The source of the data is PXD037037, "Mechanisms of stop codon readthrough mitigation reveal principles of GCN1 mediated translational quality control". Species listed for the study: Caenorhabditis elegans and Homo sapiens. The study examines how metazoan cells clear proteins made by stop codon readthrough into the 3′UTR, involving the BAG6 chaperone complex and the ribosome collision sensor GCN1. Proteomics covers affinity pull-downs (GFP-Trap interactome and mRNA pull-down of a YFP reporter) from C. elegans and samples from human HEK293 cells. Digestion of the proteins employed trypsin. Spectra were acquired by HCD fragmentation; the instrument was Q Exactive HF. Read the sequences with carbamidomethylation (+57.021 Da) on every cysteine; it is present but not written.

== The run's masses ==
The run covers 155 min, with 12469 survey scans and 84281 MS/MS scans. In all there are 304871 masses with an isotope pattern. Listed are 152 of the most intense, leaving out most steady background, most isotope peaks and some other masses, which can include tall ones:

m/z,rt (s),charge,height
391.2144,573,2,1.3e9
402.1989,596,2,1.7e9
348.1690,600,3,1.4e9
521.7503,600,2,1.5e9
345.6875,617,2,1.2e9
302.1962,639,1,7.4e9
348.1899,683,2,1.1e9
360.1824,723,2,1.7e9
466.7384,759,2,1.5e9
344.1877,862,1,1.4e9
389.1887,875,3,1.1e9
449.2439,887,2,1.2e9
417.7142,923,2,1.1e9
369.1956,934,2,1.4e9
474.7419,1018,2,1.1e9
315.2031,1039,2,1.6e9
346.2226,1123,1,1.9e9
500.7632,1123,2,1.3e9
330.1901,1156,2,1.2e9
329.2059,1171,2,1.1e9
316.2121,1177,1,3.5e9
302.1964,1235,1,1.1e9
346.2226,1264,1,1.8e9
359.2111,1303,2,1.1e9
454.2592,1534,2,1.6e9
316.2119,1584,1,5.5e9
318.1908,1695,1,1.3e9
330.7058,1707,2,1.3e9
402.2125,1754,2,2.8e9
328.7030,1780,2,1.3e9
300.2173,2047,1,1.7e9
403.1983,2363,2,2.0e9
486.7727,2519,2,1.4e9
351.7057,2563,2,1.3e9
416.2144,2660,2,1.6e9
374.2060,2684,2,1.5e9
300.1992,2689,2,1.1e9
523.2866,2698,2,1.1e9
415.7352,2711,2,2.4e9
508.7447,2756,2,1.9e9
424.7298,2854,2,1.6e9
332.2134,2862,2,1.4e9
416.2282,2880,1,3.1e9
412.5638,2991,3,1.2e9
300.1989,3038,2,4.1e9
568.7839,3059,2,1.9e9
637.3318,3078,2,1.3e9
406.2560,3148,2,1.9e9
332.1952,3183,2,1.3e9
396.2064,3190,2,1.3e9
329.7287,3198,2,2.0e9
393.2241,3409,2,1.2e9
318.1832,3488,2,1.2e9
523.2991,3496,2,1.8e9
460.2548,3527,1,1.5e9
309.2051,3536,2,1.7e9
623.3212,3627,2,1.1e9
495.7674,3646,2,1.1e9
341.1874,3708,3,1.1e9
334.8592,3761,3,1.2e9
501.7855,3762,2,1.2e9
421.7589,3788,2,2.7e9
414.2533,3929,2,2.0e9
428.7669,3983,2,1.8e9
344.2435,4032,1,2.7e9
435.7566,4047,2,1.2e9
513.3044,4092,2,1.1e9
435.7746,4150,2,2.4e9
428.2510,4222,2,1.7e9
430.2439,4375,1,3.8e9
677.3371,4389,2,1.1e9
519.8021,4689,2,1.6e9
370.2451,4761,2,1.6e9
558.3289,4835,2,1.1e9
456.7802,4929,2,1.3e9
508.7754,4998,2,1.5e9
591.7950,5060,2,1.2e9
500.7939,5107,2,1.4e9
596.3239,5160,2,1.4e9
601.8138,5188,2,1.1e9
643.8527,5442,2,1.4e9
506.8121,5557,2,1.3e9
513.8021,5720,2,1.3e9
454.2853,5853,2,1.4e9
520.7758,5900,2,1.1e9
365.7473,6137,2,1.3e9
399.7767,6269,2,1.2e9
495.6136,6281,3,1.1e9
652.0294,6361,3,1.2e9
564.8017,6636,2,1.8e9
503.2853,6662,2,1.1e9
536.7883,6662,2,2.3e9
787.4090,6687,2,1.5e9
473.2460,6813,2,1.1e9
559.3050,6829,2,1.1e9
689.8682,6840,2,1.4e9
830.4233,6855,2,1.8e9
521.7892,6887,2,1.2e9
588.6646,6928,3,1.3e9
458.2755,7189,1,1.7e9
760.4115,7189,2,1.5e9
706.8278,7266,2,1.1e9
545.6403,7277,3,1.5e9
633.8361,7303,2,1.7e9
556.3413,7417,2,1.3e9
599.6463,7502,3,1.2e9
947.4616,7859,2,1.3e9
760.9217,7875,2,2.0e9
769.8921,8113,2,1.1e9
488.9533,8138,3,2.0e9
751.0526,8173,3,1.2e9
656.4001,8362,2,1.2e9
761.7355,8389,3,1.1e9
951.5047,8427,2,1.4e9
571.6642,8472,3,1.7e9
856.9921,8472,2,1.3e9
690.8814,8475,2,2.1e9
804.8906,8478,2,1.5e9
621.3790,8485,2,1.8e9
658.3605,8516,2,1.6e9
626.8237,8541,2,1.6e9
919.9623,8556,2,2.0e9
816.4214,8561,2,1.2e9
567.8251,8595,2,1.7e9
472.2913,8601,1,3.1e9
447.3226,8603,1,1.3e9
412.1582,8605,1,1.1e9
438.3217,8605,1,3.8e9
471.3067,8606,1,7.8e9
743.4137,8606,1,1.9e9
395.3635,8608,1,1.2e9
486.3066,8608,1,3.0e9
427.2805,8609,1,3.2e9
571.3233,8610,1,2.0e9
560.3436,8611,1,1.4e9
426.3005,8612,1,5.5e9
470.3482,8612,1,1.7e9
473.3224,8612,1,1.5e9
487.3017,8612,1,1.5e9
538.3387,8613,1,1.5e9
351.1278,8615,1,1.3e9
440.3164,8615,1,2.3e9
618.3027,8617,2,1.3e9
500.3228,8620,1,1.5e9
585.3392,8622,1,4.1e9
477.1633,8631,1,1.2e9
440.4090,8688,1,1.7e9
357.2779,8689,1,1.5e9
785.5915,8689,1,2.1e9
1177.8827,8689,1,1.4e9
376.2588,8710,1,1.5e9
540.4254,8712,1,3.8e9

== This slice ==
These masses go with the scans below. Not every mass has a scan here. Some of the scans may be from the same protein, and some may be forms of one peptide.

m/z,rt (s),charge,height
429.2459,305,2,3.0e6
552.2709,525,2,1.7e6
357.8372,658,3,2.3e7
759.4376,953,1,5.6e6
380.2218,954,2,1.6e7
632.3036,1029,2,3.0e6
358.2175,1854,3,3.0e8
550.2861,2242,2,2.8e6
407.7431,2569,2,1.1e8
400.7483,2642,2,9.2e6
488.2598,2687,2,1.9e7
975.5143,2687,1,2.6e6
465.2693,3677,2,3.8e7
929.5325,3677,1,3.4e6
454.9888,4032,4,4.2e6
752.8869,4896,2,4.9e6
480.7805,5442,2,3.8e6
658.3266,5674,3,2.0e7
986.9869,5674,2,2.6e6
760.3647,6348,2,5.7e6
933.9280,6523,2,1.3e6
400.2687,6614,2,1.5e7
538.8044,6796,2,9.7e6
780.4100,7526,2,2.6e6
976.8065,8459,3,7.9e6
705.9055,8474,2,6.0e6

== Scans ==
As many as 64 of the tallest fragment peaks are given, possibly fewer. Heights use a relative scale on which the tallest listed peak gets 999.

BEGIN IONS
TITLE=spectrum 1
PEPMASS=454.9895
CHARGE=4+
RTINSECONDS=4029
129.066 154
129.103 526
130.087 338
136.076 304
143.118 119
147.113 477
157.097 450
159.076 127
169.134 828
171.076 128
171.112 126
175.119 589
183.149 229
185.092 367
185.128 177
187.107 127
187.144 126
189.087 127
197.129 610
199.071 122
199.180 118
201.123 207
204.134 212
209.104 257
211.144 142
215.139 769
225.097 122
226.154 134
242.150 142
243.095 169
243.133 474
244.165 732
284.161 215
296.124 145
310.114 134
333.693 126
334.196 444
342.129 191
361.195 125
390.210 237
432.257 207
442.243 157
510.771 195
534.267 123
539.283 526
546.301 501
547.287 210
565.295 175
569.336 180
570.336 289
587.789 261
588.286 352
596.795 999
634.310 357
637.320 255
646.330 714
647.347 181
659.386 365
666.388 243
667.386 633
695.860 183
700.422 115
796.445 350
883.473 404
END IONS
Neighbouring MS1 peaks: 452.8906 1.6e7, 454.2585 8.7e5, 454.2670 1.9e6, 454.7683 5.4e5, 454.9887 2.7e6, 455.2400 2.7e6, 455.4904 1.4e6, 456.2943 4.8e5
Match: IESPVVN(+0.98)GHSHINGSLR (0.99)
From: Small-subunit processome Utp12 domain-containing protein (CELE_T10B5.3, O76407)
Fragment annotation: 175.12 y1 | 432.26 y4 | 546.30 y5 | 659.39 y6 | 796.45 y7 | 883.47 y8 | 442.24 y8++ | 510.77 y9++ | 539.28 y10++ | 596.80 y11++ | 646.33 y12++ | 695.86 y13++ | 243.13 b2 | 390.21 y7-NH3++ | 587.79 y11-H2O++ | 588.29 y11-NH3++ | 637.32 y12-H2O++ | 215.14 a2 | 284.16 internal SPV | 310.11 internal N(+0.98)GH

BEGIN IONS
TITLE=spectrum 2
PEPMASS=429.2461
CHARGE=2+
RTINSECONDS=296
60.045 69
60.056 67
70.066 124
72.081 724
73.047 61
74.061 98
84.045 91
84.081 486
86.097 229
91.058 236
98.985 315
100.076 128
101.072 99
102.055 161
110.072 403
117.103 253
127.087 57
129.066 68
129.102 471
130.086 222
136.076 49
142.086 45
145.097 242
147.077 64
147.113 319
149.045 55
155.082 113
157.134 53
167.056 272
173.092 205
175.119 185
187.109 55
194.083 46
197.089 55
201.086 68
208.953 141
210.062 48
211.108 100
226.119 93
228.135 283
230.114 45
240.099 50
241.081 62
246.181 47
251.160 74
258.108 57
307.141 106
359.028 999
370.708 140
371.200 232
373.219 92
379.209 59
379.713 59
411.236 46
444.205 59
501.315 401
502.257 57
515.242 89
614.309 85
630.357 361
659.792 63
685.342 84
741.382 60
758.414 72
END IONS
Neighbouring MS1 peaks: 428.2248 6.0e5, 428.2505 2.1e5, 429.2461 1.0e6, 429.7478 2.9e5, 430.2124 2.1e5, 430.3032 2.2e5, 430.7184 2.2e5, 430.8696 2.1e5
Match: NIEKTPR (0.60)
From: DUF19 domain-containing protein (CELE_Y57G11C.41, Q7YTI6), if the peptide is right
Fragment annotation: 175.12 y1 | 373.22 y3 | 501.32 y4 | 251.16 y4++ | 630.36 y5 | 228.14 b2 | 211.11 b2-NH3 | 70.07 Imm-P | 74.06 Imm-T | 84.05 Imm-E-H2O | 84.08 Imm-K-NH3 | 86.10 Imm-L/I | 102.06 Imm-E

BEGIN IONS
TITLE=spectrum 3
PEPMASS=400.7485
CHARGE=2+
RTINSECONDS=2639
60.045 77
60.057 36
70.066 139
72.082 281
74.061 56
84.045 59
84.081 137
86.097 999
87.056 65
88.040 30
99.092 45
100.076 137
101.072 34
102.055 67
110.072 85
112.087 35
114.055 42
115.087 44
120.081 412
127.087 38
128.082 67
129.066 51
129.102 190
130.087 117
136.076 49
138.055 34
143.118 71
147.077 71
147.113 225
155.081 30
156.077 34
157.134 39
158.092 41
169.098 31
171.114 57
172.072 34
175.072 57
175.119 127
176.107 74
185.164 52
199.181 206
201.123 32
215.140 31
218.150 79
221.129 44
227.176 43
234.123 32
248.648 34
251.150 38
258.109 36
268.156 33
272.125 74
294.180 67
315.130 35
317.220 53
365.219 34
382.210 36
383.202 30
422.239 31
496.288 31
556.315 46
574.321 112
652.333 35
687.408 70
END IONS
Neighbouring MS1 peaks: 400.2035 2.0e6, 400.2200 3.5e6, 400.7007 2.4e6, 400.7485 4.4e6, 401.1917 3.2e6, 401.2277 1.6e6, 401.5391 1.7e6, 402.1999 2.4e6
Match: no reliable match

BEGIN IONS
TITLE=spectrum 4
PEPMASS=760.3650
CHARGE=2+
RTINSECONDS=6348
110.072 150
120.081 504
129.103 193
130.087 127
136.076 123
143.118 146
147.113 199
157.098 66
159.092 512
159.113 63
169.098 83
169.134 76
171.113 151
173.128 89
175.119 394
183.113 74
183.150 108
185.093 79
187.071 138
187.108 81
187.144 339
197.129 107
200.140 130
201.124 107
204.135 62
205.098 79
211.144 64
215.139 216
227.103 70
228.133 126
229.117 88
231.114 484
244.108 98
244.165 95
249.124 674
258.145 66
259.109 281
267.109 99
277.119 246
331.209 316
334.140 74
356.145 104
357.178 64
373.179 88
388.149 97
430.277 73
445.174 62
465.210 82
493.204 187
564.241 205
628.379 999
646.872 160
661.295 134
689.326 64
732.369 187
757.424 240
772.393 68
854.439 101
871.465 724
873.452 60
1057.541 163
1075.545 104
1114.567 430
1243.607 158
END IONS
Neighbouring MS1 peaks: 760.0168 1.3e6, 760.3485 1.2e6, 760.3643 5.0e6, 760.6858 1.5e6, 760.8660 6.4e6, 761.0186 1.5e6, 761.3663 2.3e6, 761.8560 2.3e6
Match: EFEGWNEPTVGVR (0.99)
From: Adenylosuccinate synthetase (adss-1, P91134)
Fragment annotation: 175.12 y1 | 331.21 y3 | 430.28 y4 | 628.38 y6 | 757.42 y7 | 871.47 y8 | 1057.54 y9 | 1114.57 y10 | 1243.61 y11 | 277.12 b2 | 854.44 y8-NH3 | 259.11 b2-H2O | 388.15 b3-H2O | 445.17 b4-H2O | 249.12 a2 | 129.10 internal VG-CO | 157.10 internal VG | 173.13 internal TV-CO | 183.11 internal TV-H2O | 187.07 internal EG | 201.12 internal TV | 227.10 internal EP | 244.11 internal GW | 258.15 internal TVG | 334.14 internal FEG | 120.08 Imm-F | 159.09 Imm-W

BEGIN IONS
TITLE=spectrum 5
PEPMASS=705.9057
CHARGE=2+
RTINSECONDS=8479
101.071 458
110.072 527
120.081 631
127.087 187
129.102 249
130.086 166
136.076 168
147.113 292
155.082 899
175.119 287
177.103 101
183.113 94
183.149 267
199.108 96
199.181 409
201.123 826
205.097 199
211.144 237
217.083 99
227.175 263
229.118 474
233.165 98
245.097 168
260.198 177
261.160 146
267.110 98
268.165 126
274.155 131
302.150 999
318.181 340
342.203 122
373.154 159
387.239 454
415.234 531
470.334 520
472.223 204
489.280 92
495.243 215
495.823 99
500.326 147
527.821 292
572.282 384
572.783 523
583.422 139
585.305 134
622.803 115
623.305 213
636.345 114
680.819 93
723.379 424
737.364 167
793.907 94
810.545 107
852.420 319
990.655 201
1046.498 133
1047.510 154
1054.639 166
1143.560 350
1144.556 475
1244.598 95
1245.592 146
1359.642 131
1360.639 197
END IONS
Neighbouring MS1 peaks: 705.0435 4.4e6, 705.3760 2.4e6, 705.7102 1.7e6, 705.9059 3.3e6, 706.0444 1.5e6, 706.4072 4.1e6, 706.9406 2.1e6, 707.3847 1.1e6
Match: DLQPM(+15.99)QVLPLLK (0.99)
From: Small-subunit processome Utp12 domain-containing protein (CELE_T10B5.3, O76407)
Fragment annotation: 147.11 y1 | 260.20 y2 | 470.33 y4 | 583.42 y5 | 810.55 y7 | 1054.64 y9 | 527.82 y9++ | 229.12 b2 | 129.10 y1-H2O | 130.09 y1-NH3 | 495.82 y9-CH4SO++ | 201.12 a2 | 101.07 Imm-Q
Likely interfering peptide: IPGFLIIDTPGHESFSNLR, 3+, precursor 705.04. Ions: 175.12 y1 | 211.14 b2 | 268.17 b3 | 415.23 b4 | 489.28 y4 | 636.35 y5 | 723.38 y6 | 852.42 y7 | 1046.50 y9 | 1143.56 y10 | 1244.60 y11

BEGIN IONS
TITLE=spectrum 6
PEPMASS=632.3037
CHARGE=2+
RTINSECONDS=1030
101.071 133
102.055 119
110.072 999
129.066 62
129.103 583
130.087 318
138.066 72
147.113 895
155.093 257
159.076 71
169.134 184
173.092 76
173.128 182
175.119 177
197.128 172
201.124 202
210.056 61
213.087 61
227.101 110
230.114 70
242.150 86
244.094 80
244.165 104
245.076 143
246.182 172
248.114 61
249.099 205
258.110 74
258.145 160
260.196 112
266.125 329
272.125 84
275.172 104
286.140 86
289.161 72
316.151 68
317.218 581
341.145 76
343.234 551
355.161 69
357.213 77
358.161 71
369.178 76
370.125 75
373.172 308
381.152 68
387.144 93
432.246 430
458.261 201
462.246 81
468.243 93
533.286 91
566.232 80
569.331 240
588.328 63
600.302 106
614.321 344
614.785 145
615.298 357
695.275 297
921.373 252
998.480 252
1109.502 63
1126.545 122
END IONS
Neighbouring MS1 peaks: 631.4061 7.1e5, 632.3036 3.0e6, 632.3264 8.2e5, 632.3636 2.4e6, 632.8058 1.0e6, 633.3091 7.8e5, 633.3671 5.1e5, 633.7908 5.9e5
Match: HQDANEPEPVK (0.99)
From: Protein sepa-1 (sepa-1, G5EC37)
Fragment annotation: 147.11 y1 | 246.18 y2 | 343.23 y3 | 569.33 y5 | 998.48 y9 | 1126.55 y10 | 266.13 b2 | 381.15 b3 | 566.23 b5 | 695.28 b6 | 921.37 b8 | 129.10 y1-H2O | 130.09 y1-NH3 | 248.11 b2-H2O | 249.10 b2-NH3 | 169.13 internal PV-CO | 197.13 internal PV | 227.10 internal EP | 244.09 internal QD | 341.15 internal NEP | 101.07 Imm-Q | 102.06 Imm-E | 110.07 Imm-H

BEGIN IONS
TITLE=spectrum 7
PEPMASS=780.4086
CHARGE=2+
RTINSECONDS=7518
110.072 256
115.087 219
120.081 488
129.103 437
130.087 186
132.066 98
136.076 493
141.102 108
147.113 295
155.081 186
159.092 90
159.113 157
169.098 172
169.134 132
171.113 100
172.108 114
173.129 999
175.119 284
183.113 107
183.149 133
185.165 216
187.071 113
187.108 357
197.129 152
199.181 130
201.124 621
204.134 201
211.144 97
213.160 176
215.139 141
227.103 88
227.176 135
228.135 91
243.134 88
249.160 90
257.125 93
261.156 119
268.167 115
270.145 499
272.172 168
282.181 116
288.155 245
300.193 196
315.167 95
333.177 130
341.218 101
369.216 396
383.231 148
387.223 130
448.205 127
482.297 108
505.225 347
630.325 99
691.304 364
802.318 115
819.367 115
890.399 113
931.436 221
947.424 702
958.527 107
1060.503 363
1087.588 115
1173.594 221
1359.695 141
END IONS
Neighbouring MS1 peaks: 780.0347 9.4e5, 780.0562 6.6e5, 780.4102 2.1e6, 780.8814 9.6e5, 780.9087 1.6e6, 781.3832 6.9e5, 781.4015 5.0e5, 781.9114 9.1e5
Match: TVSVLLGAQWGDEGK (0.99)
From: Adenylosuccinate synthetase (adss-1, P91134)
Fragment annotation: 147.11 y1 | 204.13 y2 | 333.18 y3 | 448.21 y4 | 505.23 y5 | 691.30 y6 | 819.37 y7 | 890.40 y8 | 947.42 y9 | 1060.50 y10 | 1173.59 y11 | 1359.70 y13 | 201.12 b2 | 288.16 b3 | 387.22 b4 | 129.10 y1-H2O | 130.09 y1-NH3 | 187.11 y2-NH3 | 315.17 y3-H2O | 183.11 b2-H2O | 270.15 b3-H2O | 369.22 b4-H2O | 482.30 b5-H2O | 173.13 a2 | 171.11 internal LG | 185.17 internal VL-CO | 187.07 internal EG | 199.18 internal LL-CO | 213.16 internal VL | 227.18 internal LL | 257.13 internal GAQ | 282.18 internal SVL-H2O | 300.19 internal SVL | 159.09 Imm-W

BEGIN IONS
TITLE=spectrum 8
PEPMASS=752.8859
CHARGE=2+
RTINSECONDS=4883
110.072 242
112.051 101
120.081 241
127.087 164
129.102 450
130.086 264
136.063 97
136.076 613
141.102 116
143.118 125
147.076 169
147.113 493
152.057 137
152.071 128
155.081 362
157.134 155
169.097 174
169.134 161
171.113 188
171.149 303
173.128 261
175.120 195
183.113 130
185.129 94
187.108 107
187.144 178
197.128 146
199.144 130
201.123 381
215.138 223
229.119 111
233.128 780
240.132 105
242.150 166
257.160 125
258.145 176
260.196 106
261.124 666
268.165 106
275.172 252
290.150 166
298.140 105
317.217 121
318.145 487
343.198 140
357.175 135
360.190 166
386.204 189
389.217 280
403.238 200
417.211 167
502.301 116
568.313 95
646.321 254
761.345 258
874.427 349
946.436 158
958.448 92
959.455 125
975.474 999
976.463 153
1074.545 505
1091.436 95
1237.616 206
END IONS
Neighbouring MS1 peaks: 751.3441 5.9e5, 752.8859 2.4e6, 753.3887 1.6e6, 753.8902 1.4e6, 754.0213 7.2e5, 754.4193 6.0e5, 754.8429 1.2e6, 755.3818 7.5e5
Match: IGPYVTLDNQEQK (0.99)
From: Dihydropyrimidine dehydrogenase [NADP(+)] (dpyd-1, Q18164)
Fragment annotation: 147.11 y1 | 275.17 y2 | 646.32 y5 | 761.35 y6 | 874.43 y7 | 975.47 y8 | 1074.55 y9 | 1237.62 y10 | 171.11 b2 | 268.17 b3 | 129.10 y1-H2O | 130.09 y1-NH3 | 257.16 y2-H2O | 258.15 y2-NH3 | 386.20 y3-H2O | 958.45 y8-NH3 | 143.12 a2 | 318.15 internal GPY | 360.19 internal PYV | 417.21 internal GPYV | 136.08 Imm-Y

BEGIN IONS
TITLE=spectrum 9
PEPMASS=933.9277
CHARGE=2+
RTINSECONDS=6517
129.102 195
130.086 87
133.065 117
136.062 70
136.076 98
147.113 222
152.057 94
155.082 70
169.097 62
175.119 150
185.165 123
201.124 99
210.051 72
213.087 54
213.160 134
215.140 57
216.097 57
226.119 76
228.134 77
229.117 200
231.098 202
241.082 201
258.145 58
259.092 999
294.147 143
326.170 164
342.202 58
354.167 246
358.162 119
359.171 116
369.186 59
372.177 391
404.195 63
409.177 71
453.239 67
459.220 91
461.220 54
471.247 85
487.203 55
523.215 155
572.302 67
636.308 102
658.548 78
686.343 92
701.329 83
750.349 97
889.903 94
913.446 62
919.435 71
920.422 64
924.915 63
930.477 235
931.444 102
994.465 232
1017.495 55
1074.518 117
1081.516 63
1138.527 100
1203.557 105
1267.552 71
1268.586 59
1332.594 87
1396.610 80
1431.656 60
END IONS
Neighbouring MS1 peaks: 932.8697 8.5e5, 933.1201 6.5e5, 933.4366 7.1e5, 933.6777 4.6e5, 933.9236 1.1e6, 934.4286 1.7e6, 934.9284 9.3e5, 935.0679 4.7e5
Match: EEIVEEGSPFNLNDM(+15.99)K (0.99)
From: Ulp1 protease family, C-terminal catalytic domain containing protein (CELE_Y94H6A.10, Q75MI6)
Fragment annotation: 147.11 y1 | 294.15 y2 | 409.18 y3 | 523.22 y4 | 636.31 y5 | 750.35 y6 | 994.47 y8 | 1081.52 y9 | 1138.53 y10 | 1267.55 y11 | 1396.61 y12 | 259.09 b2 | 372.18 b3 | 471.25 b4 | 129.10 y1-H2O | 130.09 y1-NH3 | 459.22 y4-CH4SO | 572.30 y5-CH4SO | 1017.50 y9-CH4SO | 1074.52 y10-CH4SO | 241.08 b2-H2O | 354.17 b3-H2O | 453.24 b4-H2O | 231.10 a2 | 924.92 p-H2O++ | 185.17 internal IV-CO | 201.12 internal VE-CO | 213.16 internal IV | 228.13 internal NL | 229.12 internal VE | 342.20 internal EIV | 358.16 internal VEE | 359.17 internal PFN | 701.33 internal PFNLND

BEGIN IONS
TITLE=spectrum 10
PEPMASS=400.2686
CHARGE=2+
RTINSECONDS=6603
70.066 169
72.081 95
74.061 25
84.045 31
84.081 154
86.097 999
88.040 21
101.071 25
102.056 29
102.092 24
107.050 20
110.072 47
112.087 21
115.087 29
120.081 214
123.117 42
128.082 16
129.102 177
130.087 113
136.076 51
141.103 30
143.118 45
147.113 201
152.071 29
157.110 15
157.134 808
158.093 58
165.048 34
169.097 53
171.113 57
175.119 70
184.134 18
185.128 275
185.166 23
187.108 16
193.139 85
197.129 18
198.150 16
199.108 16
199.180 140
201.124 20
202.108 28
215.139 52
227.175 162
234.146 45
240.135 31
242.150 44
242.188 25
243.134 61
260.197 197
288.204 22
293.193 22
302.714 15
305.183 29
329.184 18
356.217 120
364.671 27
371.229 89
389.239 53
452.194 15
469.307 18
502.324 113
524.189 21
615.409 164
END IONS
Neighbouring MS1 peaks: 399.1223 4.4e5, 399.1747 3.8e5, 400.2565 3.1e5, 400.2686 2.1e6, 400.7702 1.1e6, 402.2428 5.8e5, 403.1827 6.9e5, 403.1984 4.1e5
Match: ALLLELK (0.85)
Fragment annotation: 147.11 y1 | 260.20 y2 | 389.24 y3 | 502.32 y4 | 615.41 y5 | 185.13 b2 | 129.10 y1-H2O | 130.09 y1-NH3 | 242.19 y2-H2O | 371.23 y3-H2O | 157.13 a2 | 199.18 internal LL-CO | 215.14 internal LE-CO | 227.18 internal LL | 243.13 internal LE | 356.22 internal LLE | 84.05 Imm-E-H2O | 84.08 Imm-K-NH3 | 86.10 Imm-L/I | 102.06 Imm-E

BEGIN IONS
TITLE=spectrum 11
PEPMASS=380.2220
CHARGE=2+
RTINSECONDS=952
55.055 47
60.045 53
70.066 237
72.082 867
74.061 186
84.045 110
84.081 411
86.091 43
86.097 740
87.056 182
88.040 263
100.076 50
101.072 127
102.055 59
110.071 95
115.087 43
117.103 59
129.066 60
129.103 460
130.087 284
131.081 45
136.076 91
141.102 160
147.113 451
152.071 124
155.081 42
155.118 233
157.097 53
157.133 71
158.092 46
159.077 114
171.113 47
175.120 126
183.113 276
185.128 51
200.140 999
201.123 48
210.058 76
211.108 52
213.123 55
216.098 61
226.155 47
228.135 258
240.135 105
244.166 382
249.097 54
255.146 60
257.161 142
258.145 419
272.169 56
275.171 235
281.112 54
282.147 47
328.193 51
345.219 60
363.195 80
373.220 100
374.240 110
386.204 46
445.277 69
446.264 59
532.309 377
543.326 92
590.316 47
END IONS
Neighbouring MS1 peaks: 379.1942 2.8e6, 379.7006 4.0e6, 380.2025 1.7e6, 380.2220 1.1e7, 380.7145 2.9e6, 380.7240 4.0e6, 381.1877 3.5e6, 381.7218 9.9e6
Match: NISAVQK (0.90)
From: AMPK1_CBM domain-containing protein (CELE_F46H5.7, H2L049)
Fragment annotation: 147.11 y1 | 275.17 y2 | 374.24 y3 | 445.28 y4 | 532.31 y5 | 228.14 b2 | 386.20 b4 | 129.10 y1-H2O | 130.09 y1-NH3 | 257.16 y2-H2O | 258.15 y2-NH3 | 211.11 b2-NH3 | 87.06 a1 | 200.14 a2 | 131.08 internal SA-CO | 159.08 internal SA | 171.11 internal AV | 183.11 internal IS-H2O | 201.12 internal IS | 60.05 Imm-S | 72.08 Imm-V | 84.05 Imm-Q-NH3 | 84.08 Imm-K-NH3 | 86.10 Imm-L/I | 101.07 Imm-Q

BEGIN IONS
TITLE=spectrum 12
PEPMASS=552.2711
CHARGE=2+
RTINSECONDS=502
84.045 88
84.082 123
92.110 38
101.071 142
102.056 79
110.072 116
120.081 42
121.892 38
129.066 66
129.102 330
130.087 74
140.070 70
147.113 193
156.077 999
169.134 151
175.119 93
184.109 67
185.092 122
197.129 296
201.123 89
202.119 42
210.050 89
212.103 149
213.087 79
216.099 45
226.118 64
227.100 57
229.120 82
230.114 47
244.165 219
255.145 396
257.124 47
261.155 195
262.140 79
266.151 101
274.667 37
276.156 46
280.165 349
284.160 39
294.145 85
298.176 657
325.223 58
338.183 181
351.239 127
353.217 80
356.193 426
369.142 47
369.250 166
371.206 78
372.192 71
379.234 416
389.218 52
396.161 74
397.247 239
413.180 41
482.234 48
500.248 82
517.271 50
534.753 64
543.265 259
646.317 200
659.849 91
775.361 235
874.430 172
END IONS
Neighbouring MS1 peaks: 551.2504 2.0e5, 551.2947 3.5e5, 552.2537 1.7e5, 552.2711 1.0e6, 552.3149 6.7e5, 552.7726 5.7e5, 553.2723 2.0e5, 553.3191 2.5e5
Match: QTVEEQQNK (0.99)
From: Ulp1 protease family, C-terminal catalytic domain containing protein (CELE_Y94H6A.10, Q75MI6)
Fragment annotation: 147.11 y1 | 261.16 y2 | 389.22 y3 | 517.27 y4 | 646.32 y5 | 775.36 y6 | 874.43 y7 | 230.11 b2 | 129.10 y1-H2O | 130.09 y1-NH3 | 371.21 y3-H2O | 372.19 y3-NH3 | 500.25 y4-NH3 | 212.10 b2-H2O | 213.09 b2-NH3 | 101.07 a1 | 202.12 a2 | 543.27 p-H2O++ | 84.05 Imm-E-H2O | 84.08 Imm-K-NH3 | 102.06 Imm-E

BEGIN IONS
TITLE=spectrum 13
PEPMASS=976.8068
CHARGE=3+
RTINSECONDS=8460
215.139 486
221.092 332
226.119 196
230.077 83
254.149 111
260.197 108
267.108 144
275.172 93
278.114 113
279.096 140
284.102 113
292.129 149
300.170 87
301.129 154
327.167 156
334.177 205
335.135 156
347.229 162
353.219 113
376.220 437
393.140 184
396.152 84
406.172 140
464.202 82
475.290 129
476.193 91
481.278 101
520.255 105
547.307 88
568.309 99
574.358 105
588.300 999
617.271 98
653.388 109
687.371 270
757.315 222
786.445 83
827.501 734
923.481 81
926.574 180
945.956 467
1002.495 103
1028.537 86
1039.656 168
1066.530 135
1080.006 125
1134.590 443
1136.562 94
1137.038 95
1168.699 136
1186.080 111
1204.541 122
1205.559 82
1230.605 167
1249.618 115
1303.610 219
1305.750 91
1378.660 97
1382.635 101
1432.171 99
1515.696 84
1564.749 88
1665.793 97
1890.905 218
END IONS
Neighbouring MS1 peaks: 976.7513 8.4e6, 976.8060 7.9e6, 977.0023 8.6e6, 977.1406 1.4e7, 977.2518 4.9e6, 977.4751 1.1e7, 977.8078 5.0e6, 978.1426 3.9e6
Match: GYIWNYGALPQTWEDPNHVVPDTGAK (0.99)
From: Inorganic pyrophosphatase 1 (pyp-1, Q18680)
Fragment annotation: 275.17 y3 | 376.22 y4 | 588.30 y6 | 687.37 y7 | 786.45 y8 | 1134.59 y11 | 1249.62 y12 | 1378.66 y13 | 1564.75 y14 | 1665.79 y15 | 1890.91 y17 | 945.96 y17++ | 1002.50 y18++ | 1066.53 y20++ | 221.09 b2 | 334.18 b3 | 520.26 b4 | 617.27 b5-NH3 | 1382.64 b25-H2O++ | 226.12 internal PQ | 278.11 internal NY | 292.13 internal YGA | 300.17 internal IW | 301.13 internal WN | 327.17 internal PQT | 335.14 internal NYG | 406.17 internal NYGA | 757.32 internal PQTWED
Likely interfering peptide: TLYDNVDVVTIRENTEGEYSGIEHEIVPGVVQSIK, 4+, precursor 976.50. Ions: 215.14 b2 | 260.20 y2 | 347.23 y3 | 475.29 y4 | 574.36 y5 | 827.50 y8 | 926.57 y9 | 1039.66 y10 | 1168.70 y11 | 1305.75 y12

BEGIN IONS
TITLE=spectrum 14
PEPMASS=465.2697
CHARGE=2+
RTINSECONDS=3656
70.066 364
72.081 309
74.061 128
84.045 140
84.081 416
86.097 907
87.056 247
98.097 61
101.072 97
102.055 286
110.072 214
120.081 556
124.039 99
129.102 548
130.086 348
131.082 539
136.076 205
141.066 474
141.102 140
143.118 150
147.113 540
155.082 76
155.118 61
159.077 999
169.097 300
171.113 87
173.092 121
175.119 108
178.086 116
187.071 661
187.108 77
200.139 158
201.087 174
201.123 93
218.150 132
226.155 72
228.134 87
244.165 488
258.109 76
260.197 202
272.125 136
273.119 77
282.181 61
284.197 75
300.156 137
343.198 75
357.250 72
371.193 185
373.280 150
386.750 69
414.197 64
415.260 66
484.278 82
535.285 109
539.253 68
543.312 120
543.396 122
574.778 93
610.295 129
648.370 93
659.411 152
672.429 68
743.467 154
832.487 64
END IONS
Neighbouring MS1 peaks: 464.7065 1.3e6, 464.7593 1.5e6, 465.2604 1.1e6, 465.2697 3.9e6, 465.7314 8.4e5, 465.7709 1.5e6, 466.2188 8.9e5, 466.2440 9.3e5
Match: GEAEAVILK (0.99)
From: Stomatin-like protein stl-1 (stl-1, H2FLJ1)
Fragment annotation: 147.11 y1 | 260.20 y2 | 373.28 y3 | 672.43 y6 | 743.47 y7 | 187.07 b2 | 258.11 b3 | 129.10 y1-H2O | 130.09 y1-NH3 | 159.08 a2 | 272.13 internal AEA | 284.20 internal AVI | 300.16 internal EAV | 371.19 internal AEAV | 72.08 Imm-V | 84.05 Imm-E-H2O | 84.08 Imm-K-NH3 | 86.10 Imm-L/I | 102.06 Imm-E

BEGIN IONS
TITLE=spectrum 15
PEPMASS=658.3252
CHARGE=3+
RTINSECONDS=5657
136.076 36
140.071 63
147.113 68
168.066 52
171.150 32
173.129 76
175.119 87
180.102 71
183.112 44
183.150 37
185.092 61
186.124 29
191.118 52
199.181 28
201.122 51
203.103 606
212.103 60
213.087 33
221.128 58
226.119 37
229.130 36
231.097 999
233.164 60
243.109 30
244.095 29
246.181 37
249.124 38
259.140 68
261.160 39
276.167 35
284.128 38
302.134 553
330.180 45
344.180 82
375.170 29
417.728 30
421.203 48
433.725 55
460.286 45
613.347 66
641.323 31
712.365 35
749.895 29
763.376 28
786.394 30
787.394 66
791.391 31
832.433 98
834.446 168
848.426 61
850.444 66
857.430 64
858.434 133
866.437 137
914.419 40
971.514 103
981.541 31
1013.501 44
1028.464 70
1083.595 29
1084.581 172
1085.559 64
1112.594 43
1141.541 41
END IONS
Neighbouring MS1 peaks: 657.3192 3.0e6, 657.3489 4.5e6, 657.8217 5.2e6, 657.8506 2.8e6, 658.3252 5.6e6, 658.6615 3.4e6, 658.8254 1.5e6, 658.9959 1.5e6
Match: VTFLENQLNSDAHEEVK (0.90)
From: AMPK1_CBM domain-containing protein (CELE_F46H5.7, H2L049)
Fragment annotation: 147.11 y1 | 246.18 y2 | 641.32 y5 | 712.37 y6 | 914.42 y8 | 1028.46 y9 | 1141.54 y10 | 201.12 b2 | 832.43 b7 | 183.11 b2-H2O | 330.18 b3-H2O | 173.13 a2

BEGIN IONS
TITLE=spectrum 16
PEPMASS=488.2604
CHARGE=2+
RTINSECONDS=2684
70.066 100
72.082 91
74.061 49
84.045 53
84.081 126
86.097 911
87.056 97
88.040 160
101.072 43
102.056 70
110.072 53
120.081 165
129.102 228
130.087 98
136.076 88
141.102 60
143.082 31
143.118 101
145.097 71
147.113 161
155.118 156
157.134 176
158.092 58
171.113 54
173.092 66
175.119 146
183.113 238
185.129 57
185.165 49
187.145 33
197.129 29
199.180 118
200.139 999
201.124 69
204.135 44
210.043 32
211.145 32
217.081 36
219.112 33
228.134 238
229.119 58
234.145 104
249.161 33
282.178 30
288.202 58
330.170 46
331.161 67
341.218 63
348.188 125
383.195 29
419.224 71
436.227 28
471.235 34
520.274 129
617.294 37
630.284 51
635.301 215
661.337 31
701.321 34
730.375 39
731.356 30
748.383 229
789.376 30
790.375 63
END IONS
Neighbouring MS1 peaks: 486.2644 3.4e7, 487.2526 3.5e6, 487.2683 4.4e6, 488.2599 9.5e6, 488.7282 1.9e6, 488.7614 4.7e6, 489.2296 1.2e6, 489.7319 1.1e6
Match: NLLDTANSK (0.99)
From: AMPK1_CBM domain-containing protein (CELE_F46H5.7, H2L049)
Fragment annotation: 147.11 y1 | 234.15 y2 | 348.19 y3 | 419.22 y4 | 520.27 y5 | 635.30 y6 | 748.38 y7 | 228.13 b2 | 341.22 b3 | 129.10 y1-H2O | 130.09 y1-NH3 | 331.16 y3-NH3 | 617.29 y6-H2O | 730.38 y7-H2O | 731.36 y7-NH3 | 87.06 a1 | 200.14 a2 | 145.10 internal TA-CO | 173.09 internal TA | 201.12 internal LD-CO | 217.08 internal DT | 229.12 internal LD | 74.06 Imm-T | 84.08 Imm-K-NH3 | 86.10 Imm-L/I | 88.04 Imm-D

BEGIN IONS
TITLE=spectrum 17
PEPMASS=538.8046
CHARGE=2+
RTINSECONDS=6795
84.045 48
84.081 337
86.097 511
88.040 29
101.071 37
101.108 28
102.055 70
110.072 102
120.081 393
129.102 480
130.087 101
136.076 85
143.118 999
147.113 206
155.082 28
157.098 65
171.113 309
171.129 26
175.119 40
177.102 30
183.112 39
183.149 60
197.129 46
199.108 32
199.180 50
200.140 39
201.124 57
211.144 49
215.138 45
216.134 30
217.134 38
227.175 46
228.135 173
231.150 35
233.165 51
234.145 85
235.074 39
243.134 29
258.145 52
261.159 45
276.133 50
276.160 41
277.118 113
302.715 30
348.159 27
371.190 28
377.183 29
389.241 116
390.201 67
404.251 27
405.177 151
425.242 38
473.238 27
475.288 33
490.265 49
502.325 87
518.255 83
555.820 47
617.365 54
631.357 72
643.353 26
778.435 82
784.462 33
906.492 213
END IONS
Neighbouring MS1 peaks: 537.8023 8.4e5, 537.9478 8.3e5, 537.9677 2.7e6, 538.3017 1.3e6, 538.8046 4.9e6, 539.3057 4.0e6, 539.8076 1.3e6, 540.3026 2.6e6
Match: AVGAFEILEK (0.99)
From: K Homology domain-containing protein (ascc-1, A9Z1L6)
Fragment annotation: 147.11 y1 | 276.16 y2 | 389.24 y3 | 502.33 y4 | 631.36 y5 | 778.44 y6 | 425.24 y7++ | 906.49 y8 | 171.11 b2 | 228.14 b3 | 129.10 y1-H2O | 130.09 y1-NH3 | 258.15 y2-H2O | 143.12 a2 | 200.14 a3 | 157.10 internal VG | 199.18 internal IL-CO | 215.14 internal EI-CO | 227.18 internal IL | 243.13 internal EI | 276.13 internal GAF | 277.12 internal FE | 348.16 internal AFE | 390.20 internal FEI | 405.18 internal GAFE | 84.05 Imm-E-H2O | 84.08 Imm-K-NH3 | 86.10 Imm-L/I | 101.11 Imm-K | 102.06 Imm-E | 120.08 Imm-F

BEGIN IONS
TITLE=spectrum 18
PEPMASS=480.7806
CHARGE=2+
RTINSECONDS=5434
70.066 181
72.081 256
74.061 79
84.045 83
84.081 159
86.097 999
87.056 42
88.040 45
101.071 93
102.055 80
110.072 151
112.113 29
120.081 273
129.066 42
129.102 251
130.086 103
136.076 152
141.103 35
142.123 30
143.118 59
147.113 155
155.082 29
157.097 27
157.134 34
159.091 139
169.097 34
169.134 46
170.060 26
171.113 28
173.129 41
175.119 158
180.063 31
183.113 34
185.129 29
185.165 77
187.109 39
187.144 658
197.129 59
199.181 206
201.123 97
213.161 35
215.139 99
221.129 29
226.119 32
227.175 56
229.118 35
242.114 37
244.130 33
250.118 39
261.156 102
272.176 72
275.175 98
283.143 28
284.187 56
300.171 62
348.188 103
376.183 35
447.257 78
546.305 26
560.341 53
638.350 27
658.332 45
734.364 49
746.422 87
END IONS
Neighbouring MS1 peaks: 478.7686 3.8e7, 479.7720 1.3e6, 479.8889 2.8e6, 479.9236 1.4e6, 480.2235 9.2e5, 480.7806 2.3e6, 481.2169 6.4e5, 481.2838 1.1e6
Match: TIWLVSNK (0.99)
From: Fatty acid synthase (fasn-1, P91871)
Fragment annotation: 147.11 y1 | 261.16 y2 | 348.19 y3 | 447.26 y4 | 560.34 y5 | 746.42 y6 | 215.14 b2 | 129.10 y1-H2O | 130.09 y1-NH3 | 244.13 y2-NH3 | 197.13 b2-H2O | 74.06 a1 | 187.14 a2 | 169.10 internal VS-H2O | 185.17 internal LV-CO | 187.11 internal VS | 213.16 internal LV | 272.18 internal IW-CO | 300.17 internal IW | 72.08 Imm-V | 84.08 Imm-K-NH3 | 86.10 Imm-L/I | 87.06 Imm-N | 159.09 Imm-W

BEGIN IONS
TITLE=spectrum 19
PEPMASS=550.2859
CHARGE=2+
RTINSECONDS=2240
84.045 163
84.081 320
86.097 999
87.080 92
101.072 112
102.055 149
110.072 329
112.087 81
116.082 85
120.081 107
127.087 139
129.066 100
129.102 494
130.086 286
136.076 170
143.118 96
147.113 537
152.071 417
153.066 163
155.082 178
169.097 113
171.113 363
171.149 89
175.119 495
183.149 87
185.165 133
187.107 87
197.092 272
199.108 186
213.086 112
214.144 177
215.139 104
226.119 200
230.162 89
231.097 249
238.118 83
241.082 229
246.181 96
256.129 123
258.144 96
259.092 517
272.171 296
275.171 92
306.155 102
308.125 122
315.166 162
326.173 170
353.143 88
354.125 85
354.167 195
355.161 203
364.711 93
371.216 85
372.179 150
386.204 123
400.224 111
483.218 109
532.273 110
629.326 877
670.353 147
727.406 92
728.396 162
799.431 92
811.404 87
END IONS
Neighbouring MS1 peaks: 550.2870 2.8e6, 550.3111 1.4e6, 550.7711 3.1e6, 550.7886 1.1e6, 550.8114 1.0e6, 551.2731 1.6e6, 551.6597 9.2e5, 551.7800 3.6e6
Match: EEIVPQEQK (0.99)
From: Uncharacterized protein (CELE_T13F3.8, Q564Q7)
Fragment annotation: 147.11 y1 | 275.17 y2 | 532.27 y4 | 629.33 y5 | 315.17 y5++ | 728.40 y6 | 259.09 b2 | 372.18 b3 | 129.10 y1-H2O | 130.09 y1-NH3 | 258.14 y2-NH3 | 386.20 y3-H2O | 241.08 b2-H2O | 354.17 b3-H2O | 102.06 a1 | 231.10 a2 | 355.16 internal PQE | 483.22 internal PQEQ | 84.05 Imm-E-H2O | 84.08 Imm-K-NH3 | 86.10 Imm-L/I | 101.07 Imm-Q

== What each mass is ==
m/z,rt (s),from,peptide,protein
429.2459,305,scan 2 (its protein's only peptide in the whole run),NIEKTPR (uncertain),"DUF19 domain-containing protein (Q7YTI6), if the peptide is right (rests on one peptide)"
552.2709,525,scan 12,QTVEEQQNK,"Ulp1 protease family, C-terminal catalytic domain containing protein (Q75MI6)"
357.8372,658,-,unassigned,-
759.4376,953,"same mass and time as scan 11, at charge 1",NISAVQK,AMPK1_CBM domain-containing protein (H2L049)
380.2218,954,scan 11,NISAVQK,AMPK1_CBM domain-containing protein (H2L049)
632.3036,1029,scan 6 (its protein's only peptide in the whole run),HQDANEPEPVK,sepa-1 (rests on one peptide)
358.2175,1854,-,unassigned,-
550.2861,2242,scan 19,EEIVPQEQK,Uncharacterized protein (Q564Q7)
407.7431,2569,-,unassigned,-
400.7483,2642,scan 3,unassigned,-
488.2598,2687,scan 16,NLLDTANSK,AMPK1_CBM domain-containing protein (H2L049)
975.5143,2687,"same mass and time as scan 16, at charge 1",NLLDTANSK,AMPK1_CBM domain-containing protein (H2L049)
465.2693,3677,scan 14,GEAEAVILK,stl-1
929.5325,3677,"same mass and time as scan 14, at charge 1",GEAEAVILK,stl-1
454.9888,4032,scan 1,IESPVVN(+0.98)GHSHINGSLR,Small-subunit processome Utp12 domain-containing protein (O76407)
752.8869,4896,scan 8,IGPYVTLDNQEQK,dpyd-1
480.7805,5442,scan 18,TIWLVSNK,fasn-1
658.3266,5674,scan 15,VTFLENQLNSDAHEEVK,AMPK1_CBM domain-containing protein (H2L049)
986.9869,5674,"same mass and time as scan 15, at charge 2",VTFLENQLNSDAHEEVK,AMPK1_CBM domain-containing protein (H2L049)
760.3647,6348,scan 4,EFEGWNEPTVGVR,adss-1
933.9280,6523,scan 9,EEIVEEGSPFNLNDM(+15.99)K,"Ulp1 protease family, C-terminal catalytic domain containing protein (Q75MI6)"
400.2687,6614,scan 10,ALLLELK,-
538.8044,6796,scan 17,AVGAFEILEK,ascc-1
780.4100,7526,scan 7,TVSVLLGAQWGDEGK,adss-1
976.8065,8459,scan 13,GYIWNYGALPQTWEDPNHVVPDTGAK,pyp-1
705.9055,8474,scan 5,DLQPM(+15.99)QVLPLLK,Small-subunit processome Utp12 domain-containing protein (O76407)

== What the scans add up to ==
- Scans 1 and 5: 2 peptides of Small-subunit processome Utp12 domain-containing protein (CELE_T10B5.3, O76407). These scans cover residues 24-40 and 117-128 of its 295 residues.
- Scans 4 and 7: 2 peptides of Adenylosuccinate synthetase (adss-1, P91134). These scans cover residues 30-44 and 404-416 of its 457 residues.
- Scans 9 and 12: 2 peptides of Ulp1 protease family, C-terminal catalytic domain containing protein (CELE_Y94H6A.10, Q75MI6). These scans cover residues 138-146 and 158-173 of its 181 residues.
- Scans 11, 15 and 16: 3 peptides of AMPK1_CBM domain-containing protein (CELE_F46H5.7, H2L049). These scans cover residues 105-111, 281-297 and 413-421 of its 578 residues.